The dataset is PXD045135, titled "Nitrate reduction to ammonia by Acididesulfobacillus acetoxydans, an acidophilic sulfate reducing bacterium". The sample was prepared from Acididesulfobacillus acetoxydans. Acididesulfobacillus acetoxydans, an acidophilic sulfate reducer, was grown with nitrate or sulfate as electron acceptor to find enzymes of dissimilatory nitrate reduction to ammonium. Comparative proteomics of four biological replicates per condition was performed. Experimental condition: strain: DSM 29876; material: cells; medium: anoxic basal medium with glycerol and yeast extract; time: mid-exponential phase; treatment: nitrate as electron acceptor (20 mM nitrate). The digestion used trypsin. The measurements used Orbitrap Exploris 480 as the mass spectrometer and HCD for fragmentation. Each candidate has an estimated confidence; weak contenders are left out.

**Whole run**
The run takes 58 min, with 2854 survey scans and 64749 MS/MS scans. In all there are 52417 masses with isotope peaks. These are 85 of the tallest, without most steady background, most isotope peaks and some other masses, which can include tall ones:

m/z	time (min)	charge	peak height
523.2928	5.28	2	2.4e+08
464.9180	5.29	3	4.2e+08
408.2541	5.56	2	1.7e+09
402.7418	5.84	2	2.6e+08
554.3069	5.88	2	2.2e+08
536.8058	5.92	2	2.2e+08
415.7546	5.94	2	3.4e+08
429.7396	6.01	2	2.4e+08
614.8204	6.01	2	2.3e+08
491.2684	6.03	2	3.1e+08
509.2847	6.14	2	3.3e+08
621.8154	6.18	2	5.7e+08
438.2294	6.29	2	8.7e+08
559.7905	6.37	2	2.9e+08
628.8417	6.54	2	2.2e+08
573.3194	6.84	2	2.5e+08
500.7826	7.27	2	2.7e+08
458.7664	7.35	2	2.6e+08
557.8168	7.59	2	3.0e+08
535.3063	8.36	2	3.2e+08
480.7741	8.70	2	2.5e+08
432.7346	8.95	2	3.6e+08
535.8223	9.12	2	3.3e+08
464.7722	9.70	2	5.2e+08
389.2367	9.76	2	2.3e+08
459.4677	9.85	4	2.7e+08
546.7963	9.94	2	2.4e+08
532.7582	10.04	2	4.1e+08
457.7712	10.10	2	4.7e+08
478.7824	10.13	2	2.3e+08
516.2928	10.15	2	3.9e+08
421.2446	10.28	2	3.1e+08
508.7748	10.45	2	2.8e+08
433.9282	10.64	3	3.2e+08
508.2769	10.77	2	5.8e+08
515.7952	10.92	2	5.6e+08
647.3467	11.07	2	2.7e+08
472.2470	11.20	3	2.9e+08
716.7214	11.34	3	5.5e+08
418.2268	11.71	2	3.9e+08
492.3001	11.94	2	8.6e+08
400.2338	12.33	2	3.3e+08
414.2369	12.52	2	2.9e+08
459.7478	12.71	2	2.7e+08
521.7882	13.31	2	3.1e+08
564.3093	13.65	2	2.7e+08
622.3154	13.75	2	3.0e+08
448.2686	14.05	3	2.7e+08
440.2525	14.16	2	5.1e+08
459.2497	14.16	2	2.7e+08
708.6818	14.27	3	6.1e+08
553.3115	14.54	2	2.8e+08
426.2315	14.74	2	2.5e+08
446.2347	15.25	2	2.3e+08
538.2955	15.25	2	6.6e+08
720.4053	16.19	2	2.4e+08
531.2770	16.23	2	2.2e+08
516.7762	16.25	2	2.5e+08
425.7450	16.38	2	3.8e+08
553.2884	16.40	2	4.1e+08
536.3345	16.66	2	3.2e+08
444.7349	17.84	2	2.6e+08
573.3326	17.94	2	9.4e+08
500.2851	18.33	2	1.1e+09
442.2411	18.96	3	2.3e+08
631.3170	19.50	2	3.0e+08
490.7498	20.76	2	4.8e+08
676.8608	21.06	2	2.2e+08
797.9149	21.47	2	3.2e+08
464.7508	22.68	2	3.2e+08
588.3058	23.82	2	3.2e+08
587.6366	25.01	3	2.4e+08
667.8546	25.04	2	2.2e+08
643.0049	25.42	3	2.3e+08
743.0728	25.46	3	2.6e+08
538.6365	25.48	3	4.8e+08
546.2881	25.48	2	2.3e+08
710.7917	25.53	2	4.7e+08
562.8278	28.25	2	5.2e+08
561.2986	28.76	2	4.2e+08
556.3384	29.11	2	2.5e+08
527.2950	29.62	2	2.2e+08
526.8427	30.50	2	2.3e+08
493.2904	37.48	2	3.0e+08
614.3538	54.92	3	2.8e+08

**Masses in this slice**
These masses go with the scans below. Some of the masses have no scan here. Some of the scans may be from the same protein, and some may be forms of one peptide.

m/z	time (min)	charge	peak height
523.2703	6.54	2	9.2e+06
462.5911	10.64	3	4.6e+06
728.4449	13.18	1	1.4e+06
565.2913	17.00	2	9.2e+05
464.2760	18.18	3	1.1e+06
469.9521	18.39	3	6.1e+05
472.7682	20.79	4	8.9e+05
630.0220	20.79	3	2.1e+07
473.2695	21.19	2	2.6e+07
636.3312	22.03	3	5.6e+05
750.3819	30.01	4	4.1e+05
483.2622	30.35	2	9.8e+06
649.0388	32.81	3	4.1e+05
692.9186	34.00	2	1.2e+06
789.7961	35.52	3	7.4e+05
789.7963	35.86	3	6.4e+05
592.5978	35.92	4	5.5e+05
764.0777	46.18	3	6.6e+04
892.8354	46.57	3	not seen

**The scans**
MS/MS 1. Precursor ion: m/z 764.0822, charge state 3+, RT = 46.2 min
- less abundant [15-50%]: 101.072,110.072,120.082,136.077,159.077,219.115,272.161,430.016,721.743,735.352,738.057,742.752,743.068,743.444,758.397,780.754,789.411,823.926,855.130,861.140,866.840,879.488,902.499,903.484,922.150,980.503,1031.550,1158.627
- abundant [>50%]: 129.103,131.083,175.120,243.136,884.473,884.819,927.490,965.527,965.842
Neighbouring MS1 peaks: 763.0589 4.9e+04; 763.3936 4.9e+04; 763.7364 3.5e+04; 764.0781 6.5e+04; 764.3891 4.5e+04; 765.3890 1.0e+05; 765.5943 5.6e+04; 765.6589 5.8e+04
Candidate: unidentified

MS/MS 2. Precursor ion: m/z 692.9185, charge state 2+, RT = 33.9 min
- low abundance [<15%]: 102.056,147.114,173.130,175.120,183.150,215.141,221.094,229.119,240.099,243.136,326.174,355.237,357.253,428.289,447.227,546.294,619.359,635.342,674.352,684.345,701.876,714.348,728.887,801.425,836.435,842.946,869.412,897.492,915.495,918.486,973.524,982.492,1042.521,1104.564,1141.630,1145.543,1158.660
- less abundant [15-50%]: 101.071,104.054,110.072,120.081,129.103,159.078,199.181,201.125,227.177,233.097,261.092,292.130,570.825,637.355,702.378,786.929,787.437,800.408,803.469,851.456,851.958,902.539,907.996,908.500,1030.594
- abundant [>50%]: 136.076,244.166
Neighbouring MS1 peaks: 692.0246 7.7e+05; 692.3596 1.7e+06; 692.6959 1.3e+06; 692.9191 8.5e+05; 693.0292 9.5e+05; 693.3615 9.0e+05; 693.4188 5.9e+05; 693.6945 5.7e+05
Candidate: ILQQVDFLAIPK [confident]
Source protein: Precorrin-2 C(20)-methyltransferase domain protein (DEACI_2574, A0A8S0VXH3)
Fragment annotation: immonium Q (101.071), immonium F (120.081), y1-H2O+ (129.103), y1+ (147.114), a2+ (199.181), b2+ (227.177), y2+ (244.166), b3+ (355.237), y3+ (357.253), y4+ (428.289), int DFLA (447.227), y10-H2O++ (570.825), y7+ (803.469), y8+ (902.539), y9+ (1030.594), y10-NH3+ (1141.630), y10+ (1158.660)

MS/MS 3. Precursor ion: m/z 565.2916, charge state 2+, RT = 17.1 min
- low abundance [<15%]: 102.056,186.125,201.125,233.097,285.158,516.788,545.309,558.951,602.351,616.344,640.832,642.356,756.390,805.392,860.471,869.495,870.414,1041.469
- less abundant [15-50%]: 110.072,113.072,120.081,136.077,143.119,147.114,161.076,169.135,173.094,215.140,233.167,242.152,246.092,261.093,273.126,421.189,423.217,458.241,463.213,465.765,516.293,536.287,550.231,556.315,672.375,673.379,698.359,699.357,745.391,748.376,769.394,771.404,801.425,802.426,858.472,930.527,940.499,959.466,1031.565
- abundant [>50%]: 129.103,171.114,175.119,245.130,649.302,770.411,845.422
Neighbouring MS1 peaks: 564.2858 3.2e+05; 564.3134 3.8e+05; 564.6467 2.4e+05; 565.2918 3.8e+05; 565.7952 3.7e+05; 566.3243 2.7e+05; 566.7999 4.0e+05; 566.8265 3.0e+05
Candidate: VANPVVEMDR [confident]
Source protein: histidine kinase (DEACI_1110, A0A8S0XVQ6)
Fragment annotation: immonium E (102.056), a2+ (143.119), b2+ (171.114), y1+ (175.119), b3+ (285.158), y3+ (421.189), y7++ (423.217), y4+ (550.231), y5+ (649.302), y6+ (748.376), y7+ (845.422), y8+ (959.466)

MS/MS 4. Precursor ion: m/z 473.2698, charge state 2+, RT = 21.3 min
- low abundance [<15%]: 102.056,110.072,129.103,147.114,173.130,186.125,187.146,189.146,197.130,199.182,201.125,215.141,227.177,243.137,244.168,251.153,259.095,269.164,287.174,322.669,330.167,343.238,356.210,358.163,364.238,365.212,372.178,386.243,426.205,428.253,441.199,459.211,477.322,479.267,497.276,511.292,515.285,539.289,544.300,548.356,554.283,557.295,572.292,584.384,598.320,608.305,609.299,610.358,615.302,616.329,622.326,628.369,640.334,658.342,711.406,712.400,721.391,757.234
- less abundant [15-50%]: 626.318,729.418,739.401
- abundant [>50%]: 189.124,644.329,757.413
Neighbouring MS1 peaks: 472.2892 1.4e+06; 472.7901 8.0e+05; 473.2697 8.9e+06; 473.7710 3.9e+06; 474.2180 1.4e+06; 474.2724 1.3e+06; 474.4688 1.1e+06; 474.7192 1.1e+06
Candidate: GKTVEEILG [confident]
Source protein: Small ribosomal subunit protein uS5 (rpsE, A0A8S0W1Z3)
Fragment annotation: immonium E (102.056), int TV-CO (173.130), b2+ (186.125), y2+ (189.124), int IL-CO (199.182), int TV (201.125), int EI-CO (215.141), int IL (227.177), int EI (243.137), int EE (259.095), b3-H2O+ (269.164), b3+ (287.174), b6++ (322.669), int TVE (330.167), int VEE (358.163), int EEI (372.178), b4+ (386.243), int TVEE (459.211), b5-H2O+ (497.276), b5+ (515.285), a6+ (616.329), b6-H2O+ (626.318), b6+ (644.329), a7+ (729.418), b7-H2O+ (739.401), b7+ (757.413)
Another precursor seems to contribute: HLIIAAGGTGLAPVK/3 at m/z 473.29, with y1+ (147.114), b2+ (251.153), y3+ (343.238), b3+ (364.238), b4+ (477.322), b5+ (548.356), y6+ (584.384)

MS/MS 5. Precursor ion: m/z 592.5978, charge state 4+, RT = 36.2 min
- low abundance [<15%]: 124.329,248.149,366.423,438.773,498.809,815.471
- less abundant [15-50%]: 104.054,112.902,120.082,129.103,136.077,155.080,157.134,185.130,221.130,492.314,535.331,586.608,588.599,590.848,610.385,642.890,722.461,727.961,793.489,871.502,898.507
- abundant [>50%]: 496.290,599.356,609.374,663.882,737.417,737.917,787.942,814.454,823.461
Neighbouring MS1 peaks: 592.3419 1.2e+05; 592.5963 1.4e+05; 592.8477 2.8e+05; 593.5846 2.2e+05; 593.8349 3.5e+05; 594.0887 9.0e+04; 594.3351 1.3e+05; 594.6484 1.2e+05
Candidate: RLPELLATFEQSGRPAVLLTR [probable]
Source protein: Precorrin-2 C(20)-methyltransferase domain protein (DEACI_2574, A0A8S0VXH3)
Fragment annotation: immonium F (120.082), int LA-CO (157.134), int LA (185.130), b8-H2O++ (438.773), b4+ (496.290), y10++ (535.331), y11-NH3++ (590.848), y11++ (599.356), b5+ (609.374), y12++ (663.882), b6+ (722.461), y13++ (737.417), y13++ iso1 (737.917), y14++ (787.942), y15-H2O++ (814.454), y15++ (823.461)

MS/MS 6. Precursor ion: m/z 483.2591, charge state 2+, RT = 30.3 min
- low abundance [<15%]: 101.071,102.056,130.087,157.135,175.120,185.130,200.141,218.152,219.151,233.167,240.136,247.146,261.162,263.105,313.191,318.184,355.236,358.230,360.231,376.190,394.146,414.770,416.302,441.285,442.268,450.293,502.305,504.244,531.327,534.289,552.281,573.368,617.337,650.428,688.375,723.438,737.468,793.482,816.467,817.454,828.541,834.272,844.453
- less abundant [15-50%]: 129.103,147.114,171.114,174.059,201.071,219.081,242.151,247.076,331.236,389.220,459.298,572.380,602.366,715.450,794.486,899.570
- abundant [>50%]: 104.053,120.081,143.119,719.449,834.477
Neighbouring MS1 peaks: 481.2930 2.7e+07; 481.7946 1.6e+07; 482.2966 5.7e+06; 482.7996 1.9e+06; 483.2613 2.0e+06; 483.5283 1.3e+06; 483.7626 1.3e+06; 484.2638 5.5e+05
Candidate: MDFLQLAK [probable]
Source protein: Nitroreductase TM1586 (DEACI_2483, A0A8S0W8W6)
Fragment annotation: immonium Q (101.071), immonium M (104.053), immonium F (120.081), y1-H2O+ (129.103), y1-NH3+ (130.087), y1+ (147.114), int LA-CO (157.135), int LA (185.130), y2-H2O+ (200.141), y2+ (218.152), a2+ (219.081), int FL-CO (233.167), int LQ (242.151), b2+ (247.076), int FL (261.162), int DF (263.105), int QLA (313.191), y3+ (331.236), int LQL (355.236), y6++ (360.231), int DFL (376.190), int FLQ (389.220), b3+ (394.146), y4-H2O+ (441.285), y4-NH3+ (442.268), y4+ (459.298), int FLQL (502.305), y5+ (572.380), y6+ (719.449), y7-H2O+ (816.467), y7-NH3+ (817.454), y7+ (834.477)
Another precursor seems to contribute: QKPTNSEFVALLADKLR/4 at m/z 483.28, with y1+ (175.120), y3+ (416.302), y4+ (531.327), y5+ (602.366), y6+ (715.450), y7+ (828.541), y8+ (899.570)

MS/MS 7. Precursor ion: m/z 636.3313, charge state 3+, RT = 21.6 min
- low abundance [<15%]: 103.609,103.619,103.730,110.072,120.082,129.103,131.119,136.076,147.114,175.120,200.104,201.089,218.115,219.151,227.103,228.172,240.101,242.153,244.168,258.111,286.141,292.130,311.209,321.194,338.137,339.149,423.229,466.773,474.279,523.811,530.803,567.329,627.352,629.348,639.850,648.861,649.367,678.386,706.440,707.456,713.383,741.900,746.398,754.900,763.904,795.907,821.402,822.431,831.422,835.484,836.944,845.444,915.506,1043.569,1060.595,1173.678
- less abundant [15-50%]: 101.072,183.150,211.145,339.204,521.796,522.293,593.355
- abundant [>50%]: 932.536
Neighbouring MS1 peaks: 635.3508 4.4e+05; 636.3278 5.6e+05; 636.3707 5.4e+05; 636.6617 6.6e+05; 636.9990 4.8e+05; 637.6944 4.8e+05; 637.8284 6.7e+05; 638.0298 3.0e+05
Candidate: DRKPLSHLVSYETYQA [probable]
Source protein: Nitroreductase TM1586 (DEACI_2483, A0A8S0W8W6)
Fragment annotation: immonium Q (101.072), immonium H (110.072), immonium Y (136.076), y2-H2O+ (200.104), y2-NH3+ (201.089), y2+ (218.115), b8++ (474.279), b9++ (523.811), b10++ (567.329), b11-H2O++ (639.850), b11++ (648.861), b11++ iso1 (649.367), b12++ (713.383), b13-H2O++ (754.900), b13++ (763.904), b14++ (845.444)

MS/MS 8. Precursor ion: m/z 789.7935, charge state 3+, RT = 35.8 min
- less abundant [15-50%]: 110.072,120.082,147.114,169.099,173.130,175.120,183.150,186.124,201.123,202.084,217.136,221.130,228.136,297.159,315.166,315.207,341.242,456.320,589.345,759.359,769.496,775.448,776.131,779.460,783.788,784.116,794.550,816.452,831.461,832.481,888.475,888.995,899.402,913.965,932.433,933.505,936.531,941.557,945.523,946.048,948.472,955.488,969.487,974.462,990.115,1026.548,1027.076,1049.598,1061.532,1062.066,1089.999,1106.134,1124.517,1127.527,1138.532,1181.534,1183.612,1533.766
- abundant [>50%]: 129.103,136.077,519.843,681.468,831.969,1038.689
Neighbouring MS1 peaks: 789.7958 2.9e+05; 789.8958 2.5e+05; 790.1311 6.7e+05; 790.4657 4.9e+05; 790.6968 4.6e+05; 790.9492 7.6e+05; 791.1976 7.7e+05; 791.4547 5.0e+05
Candidate: RLPELLATFEQSGRPAVLLTR [probable]
Source protein: Precorrin-2 C(20)-methyltransferase domain protein (DEACI_2574, A0A8S0VXH3)
Fragment annotation: immonium F (120.082), y1+ (175.120), y3-H2O++ (186.124), y7+ (769.496), precursor-H2O+++ (783.788), precursor-NH3+++ (784.116), b17++ (933.505), y17++ (936.531), y19++ (1049.598), y20++ (1106.134)
Another precursor seems to contribute: TFSTPHGGGGPGAGPVGVKEFLAPFLPKPLVK/4 at m/z 790.70, with y1+ (147.114), y4+ (456.320), y6+ (681.468), y7+ (794.550), b10+ (899.402), b13+ (1124.517), b14+ (1181.534)

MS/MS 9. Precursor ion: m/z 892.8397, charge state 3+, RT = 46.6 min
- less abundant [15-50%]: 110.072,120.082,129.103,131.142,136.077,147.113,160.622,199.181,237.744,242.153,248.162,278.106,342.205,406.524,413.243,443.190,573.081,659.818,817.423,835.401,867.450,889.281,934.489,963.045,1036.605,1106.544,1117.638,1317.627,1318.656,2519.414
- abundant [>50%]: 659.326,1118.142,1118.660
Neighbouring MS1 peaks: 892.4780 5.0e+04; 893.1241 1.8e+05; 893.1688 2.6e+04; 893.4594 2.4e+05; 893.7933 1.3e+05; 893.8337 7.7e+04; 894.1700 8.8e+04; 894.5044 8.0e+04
Candidate: none found

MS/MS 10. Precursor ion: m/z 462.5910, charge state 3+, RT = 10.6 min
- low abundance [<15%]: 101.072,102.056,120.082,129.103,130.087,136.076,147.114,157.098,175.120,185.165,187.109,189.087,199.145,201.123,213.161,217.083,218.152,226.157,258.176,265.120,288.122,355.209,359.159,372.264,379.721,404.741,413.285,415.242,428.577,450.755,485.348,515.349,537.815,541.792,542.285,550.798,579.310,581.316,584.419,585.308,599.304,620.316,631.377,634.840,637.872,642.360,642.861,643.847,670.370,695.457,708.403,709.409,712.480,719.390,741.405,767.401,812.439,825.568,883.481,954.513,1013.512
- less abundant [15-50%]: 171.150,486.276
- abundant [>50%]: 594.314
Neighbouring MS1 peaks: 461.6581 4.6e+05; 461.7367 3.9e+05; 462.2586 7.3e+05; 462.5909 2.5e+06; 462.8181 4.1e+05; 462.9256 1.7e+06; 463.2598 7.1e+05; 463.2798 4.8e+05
Candidate: VVSEAAAAGDRIAR [confident]
Source protein: Glucokinase (DEACI_0420, A0A8S0WLI4)
Fragment annotation: immonium E (102.056), a2+ (171.150), y1+ (175.120), int VS (187.109), int SE-CO (189.087), b2+ (199.145), int SE (217.083), y4++ (258.176), int SEA (288.122), int SEAA (359.159), y7++ (379.721), y8++ (415.242), y9++ (450.755), y10++ (486.276), y4+ (515.349), y11-H2O++ (541.792), y11-NH3++ (542.285), y11++ (550.798), y12-H2O++ (585.308), y12++ (594.314), y13-H2O++ (634.840), y13++ (643.847), y6-NH3+ (670.370), y7-NH3+ (741.405), y8-NH3+ (812.439), y9-NH3+ (883.481), y10-NH3+ (954.513)
Another precursor seems to contribute: VLQVLPKK/2 at m/z 462.82, with y1+ (147.114), b2+ (213.161), y3+ (372.264), y4+ (485.348), y5+ (584.419), y6+ (712.480)

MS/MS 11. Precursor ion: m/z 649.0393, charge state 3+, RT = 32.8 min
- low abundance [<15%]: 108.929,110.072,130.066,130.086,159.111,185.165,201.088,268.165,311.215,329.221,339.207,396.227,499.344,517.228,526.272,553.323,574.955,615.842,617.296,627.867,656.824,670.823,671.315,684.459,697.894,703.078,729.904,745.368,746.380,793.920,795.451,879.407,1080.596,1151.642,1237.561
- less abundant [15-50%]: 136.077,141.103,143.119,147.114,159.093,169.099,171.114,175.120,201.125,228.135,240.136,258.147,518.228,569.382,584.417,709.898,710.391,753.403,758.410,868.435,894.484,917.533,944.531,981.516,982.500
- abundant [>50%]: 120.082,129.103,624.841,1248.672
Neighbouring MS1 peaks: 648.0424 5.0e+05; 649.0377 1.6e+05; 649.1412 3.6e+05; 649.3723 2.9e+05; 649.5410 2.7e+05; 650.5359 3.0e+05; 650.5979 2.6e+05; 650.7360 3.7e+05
Candidate: IGSVGIGLPAVLDAEHGIAR [confident]
Source protein: Glucokinase (DEACI_0420, A0A8S0WLI4)
Fragment annotation: immonium H (110.072), a2+ (143.119), b2+ (171.114), y1+ (175.120), int GIG (228.135), b3-H2O+ (240.136), b3+ (258.147), int GLP (268.165), b4-H2O+ (339.207), b5-H2O+ (396.227), y5+ (553.323), y12-H2O++ (615.842), y12++ (624.841), y14++ (709.898), y7+ (753.403), y8+ (868.435), y9+ (981.516), y10+ (1080.596), y12+ (1248.672)

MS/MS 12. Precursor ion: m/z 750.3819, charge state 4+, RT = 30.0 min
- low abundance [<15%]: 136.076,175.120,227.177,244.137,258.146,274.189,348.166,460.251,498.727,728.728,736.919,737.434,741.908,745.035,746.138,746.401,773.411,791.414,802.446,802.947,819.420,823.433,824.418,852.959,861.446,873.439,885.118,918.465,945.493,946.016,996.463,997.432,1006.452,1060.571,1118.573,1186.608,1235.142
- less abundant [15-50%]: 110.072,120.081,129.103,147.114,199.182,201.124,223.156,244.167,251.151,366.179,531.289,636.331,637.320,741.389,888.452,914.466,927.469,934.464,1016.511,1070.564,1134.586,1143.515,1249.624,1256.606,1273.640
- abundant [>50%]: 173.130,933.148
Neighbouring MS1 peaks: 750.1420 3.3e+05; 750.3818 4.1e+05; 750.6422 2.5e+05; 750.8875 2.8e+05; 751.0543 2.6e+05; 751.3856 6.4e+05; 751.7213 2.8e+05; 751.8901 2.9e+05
Candidate: SLGSANPHN[+0.9840]MVNATMAGLTSLKRAEEVAK [possible] or SLGSANPHNMVN[+0.9840]ATMAGLTSLKRAEEVAK [unlikely] or SLGSAN[+0.9840]PHNMVNATMAGLTSLKRAEEVAK [unlikely]
Source protein: Small ribosomal subunit protein uS5 (rpsE, A0A8S0W1Z3)
Fragment annotation (first sequence): immonium H (110.072), y1-H2O+ (129.103), y1+ (147.114), a2+ (173.130), b2+ (201.124), b3+ (258.146), y14++ (736.919), precursor-NH3++++ (746.138), y22+++ (791.414), y7+ (802.446), y16++ (852.959), y26+++ (914.466), y20++ (1060.571), y22++ (1186.608), y23++ (1235.142)

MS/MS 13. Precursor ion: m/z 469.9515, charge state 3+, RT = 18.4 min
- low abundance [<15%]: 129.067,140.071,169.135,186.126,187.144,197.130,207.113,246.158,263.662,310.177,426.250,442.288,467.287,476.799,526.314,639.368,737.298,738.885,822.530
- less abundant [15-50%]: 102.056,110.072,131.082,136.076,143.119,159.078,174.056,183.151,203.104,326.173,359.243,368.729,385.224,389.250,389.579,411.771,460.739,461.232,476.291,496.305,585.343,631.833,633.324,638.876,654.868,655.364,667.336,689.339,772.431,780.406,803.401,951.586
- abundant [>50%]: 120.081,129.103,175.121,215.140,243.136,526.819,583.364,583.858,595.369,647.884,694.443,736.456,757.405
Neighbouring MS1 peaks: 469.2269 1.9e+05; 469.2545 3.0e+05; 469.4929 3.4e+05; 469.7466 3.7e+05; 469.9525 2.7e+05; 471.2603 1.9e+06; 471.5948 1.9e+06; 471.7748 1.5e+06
Candidate: LELTEKVVHIAR [confident]
Source protein: Small ribosomal subunit protein uS5 (rpsE, A0A8S0W1Z3)
Fragment annotation: immonium E (102.056), immonium H (110.072), y1+ (175.121), a2+ (215.140), b2+ (243.136), y2+ (246.158), y3+ (359.243), y7++ (411.771), y8-H2O++ (467.287), y8++ (476.291), y4+ (496.305), y9++ (526.819), y10++ (583.364), y5+ (595.369), y11-H2O++ (638.876), y11-NH3++ (639.368), y11++ (647.884), y6+ (694.443), y7+ (822.530), y8+ (951.586)

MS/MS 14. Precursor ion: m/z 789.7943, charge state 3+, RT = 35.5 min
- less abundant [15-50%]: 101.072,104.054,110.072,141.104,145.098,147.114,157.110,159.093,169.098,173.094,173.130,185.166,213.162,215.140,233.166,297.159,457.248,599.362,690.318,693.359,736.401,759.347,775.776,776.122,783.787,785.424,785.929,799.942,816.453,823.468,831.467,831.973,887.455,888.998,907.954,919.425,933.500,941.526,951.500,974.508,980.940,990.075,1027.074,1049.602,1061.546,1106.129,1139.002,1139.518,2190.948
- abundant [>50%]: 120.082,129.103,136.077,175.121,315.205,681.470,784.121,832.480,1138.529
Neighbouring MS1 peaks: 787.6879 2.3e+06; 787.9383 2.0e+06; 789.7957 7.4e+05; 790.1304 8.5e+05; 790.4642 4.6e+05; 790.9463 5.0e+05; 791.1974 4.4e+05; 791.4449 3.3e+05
The same precursor as scan 8 and at about the same time. Recurring here: that scan's b17++, y1+, y19++ and y20++.
Candidate: RLPELLATFEQSGRPAVLLTR [probable]
Source protein: Precorrin-2 C(20)-methyltransferase domain protein (DEACI_2574, A0A8S0VXH3)
Fragment annotation: immonium Q (101.072), immonium F (120.082), y1-H2O+ (157.110), y1+ (175.121), y11++ (599.362), precursor-H2O+++ (783.787), precursor-NH3+++ (784.121), b14++ (799.942), y15++ (823.468), b17++ (933.500), b18++ (990.075), y19++ (1049.602), y20++ (1106.129)

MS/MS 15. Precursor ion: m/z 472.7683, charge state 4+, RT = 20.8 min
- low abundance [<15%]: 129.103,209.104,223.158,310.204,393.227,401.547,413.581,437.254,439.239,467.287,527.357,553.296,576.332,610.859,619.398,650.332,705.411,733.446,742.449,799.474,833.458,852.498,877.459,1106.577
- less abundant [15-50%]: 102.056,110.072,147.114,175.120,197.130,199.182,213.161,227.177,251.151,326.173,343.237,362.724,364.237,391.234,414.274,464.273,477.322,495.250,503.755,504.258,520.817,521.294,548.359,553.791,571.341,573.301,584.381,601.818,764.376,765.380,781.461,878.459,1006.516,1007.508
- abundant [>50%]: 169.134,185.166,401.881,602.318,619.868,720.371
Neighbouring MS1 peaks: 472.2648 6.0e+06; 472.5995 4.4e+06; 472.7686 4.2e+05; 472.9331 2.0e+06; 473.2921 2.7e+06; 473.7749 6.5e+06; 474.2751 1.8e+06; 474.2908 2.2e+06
Candidate: HALAAGEPTLLREPLSGR [probable]
Source protein: Glucokinase (DEACI_0420, A0A8S0WLI4)
Fragment annotation: immonium E (102.056), immonium H (110.072), y1+ (175.120), b2+ (209.104), b4+ (393.227), y11+++ (413.581), y8++ (464.273), y9++ (520.817), y10++ (571.341), y11-H2O++ (610.859), y11++ (619.868), b7+ (650.332)

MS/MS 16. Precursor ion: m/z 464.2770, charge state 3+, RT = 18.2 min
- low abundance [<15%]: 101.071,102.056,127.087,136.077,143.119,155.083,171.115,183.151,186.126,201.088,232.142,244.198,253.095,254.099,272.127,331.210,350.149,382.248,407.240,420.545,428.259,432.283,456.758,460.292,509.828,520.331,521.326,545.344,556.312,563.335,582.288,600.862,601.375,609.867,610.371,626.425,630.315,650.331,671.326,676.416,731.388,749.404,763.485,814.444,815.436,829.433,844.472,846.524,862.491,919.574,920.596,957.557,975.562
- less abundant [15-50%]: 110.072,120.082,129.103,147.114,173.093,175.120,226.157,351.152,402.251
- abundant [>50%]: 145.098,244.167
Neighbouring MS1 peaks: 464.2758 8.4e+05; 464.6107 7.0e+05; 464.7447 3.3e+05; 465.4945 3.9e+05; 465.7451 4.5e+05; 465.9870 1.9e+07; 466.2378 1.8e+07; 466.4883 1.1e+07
Candidate: TAEAVGVHGVIIPK [confident]
Source protein: 23S rRNA (Guanosine-2'-O-)-methyltransferase RlmB (DEACI_0724, A0A8S0Y1X7)
Fragment annotation: immonium E (102.056), immonium H (110.072), y1-H2O+ (129.103), int AV-CO (143.119), a2+ (145.098), y1+ (147.114), b2-H2O+ (155.083), int AV (171.115), b2+ (173.093), int AE (201.088), y2-H2O+ (226.157), y2+ (244.167), int AEA (272.127), y7++ (382.248), int HGVI (407.240), y9++ (460.292), y10++ (509.828), y11++ (545.344), y12-H2O++ (600.862), y12++ (609.867), y12++ iso1 (610.371), y6+ (626.425), y7+ (763.485), y9+ (919.574)

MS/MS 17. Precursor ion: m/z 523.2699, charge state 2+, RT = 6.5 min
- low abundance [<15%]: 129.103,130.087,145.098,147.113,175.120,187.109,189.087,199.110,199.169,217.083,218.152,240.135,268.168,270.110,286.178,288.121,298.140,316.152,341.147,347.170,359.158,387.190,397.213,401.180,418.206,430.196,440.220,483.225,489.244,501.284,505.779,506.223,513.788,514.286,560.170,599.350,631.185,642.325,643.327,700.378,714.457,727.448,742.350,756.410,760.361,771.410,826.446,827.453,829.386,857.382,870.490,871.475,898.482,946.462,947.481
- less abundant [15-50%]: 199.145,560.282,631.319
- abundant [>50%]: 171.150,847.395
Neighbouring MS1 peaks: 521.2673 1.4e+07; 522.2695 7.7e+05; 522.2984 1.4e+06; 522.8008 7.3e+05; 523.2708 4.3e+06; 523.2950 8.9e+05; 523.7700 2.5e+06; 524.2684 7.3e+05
Candidate: VVSEAAAAGDR [confident]
Source protein: Glucokinase (DEACI_0420, A0A8S0WLI4)
Fragment annotation: a2+ (171.150), y1+ (175.120), int VS (187.109), int SE-CO (189.087), b2+ (199.145), int SE (217.083), b3-H2O+ (268.168), int SEA-H2O (270.110), b3+ (286.178), int SEA (288.121), int VSE-H2O (298.140), int VSE (316.152), y3+ (347.170), int SEAA (359.158), int VSEA (387.190), b4-H2O+ (397.213), y4-NH3+ (401.180), y4+ (418.206), y5+ (489.244), y6+ (560.282), y7+ (631.319), y8-H2O+ (742.350), y8+ (760.361), y9-H2O+ (829.386), y9+ (847.395), y10+ (946.462)

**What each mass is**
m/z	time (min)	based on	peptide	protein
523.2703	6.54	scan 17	VVSEAAAAGDR	Glucokinase (A0A8S0WLI4)
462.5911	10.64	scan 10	VVSEAAAAGDRIAR	Glucokinase (A0A8S0WLI4)
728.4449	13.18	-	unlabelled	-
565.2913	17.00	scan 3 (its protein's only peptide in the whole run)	VANPVVEMDR	histidine kinase (A0A8S0XVQ6) (rests on one peptide)
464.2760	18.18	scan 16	TAEAVGVHGVIIPK	23S rRNA (Guanosine-2'-O-)-methyltransferase RlmB (A0A8S0Y1X7)
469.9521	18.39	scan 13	LELTEKVVHIAR	rpsE
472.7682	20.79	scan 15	HALAAGEPTLLREPLSGR	Glucokinase (A0A8S0WLI4)
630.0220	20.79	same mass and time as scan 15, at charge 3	HALAAGEPTLLREPLSGR	Glucokinase (A0A8S0WLI4)
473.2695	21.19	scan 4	GKTVEEILG	rpsE
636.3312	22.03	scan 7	DRKPLSHLVSYETYQA	Nitroreductase TM1586 (A0A8S0W8W6)
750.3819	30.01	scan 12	SLGSANPHN[+0.9840]MVNATMAGLTSLKRAEEVAK (site uncertain)	rpsE
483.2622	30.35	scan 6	MDFLQLAK	Nitroreductase TM1586 (A0A8S0W8W6)
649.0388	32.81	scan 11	IGSVGIGLPAVLDAEHGIAR	Glucokinase (A0A8S0WLI4)
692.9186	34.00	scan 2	ILQQVDFLAIPK	Precorrin-2 C(20)-methyltransferase domain protein (A0A8S0VXH3)
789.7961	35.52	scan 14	RLPELLATFEQSGRPAVLLTR	Precorrin-2 C(20)-methyltransferase domain protein (A0A8S0VXH3)
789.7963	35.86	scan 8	RLPELLATFEQSGRPAVLLTR	Precorrin-2 C(20)-methyltransferase domain protein (A0A8S0VXH3)
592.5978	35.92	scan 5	RLPELLATFEQSGRPAVLLTR	Precorrin-2 C(20)-methyltransferase domain protein (A0A8S0VXH3)
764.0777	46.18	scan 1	unlabelled	-
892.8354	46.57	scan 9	unlabelled	-

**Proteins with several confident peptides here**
- Scans 2, 5, 8 and 14: 2 peptides of Precorrin-2 C(20)-methyltransferase domain protein (DEACI_2574, A0A8S0VXH3). These scans cover residues 27-38 and 179-199 of its 240 residues.
- Scans 4, 12 and 13: 3 peptides of Small ribosomal subunit protein uS5 (rpsE, A0A8S0W1Z3). These scans cover residues 9-20, 127-155 and 158-166 of its 166 residues.
- Scans 6 and 7: 2 peptides of Nitroreductase TM1586 (DEACI_2483, A0A8S0W8W6). These scans cover residues 1-8 and 159-174 of its 174 residues.
- Scans 10, 11, 15 and 17: 4 peptides of Glucokinase (DEACI_0420, A0A8S0WLI4). These scans cover residues 66-85 and 205-236 of its 327 residues.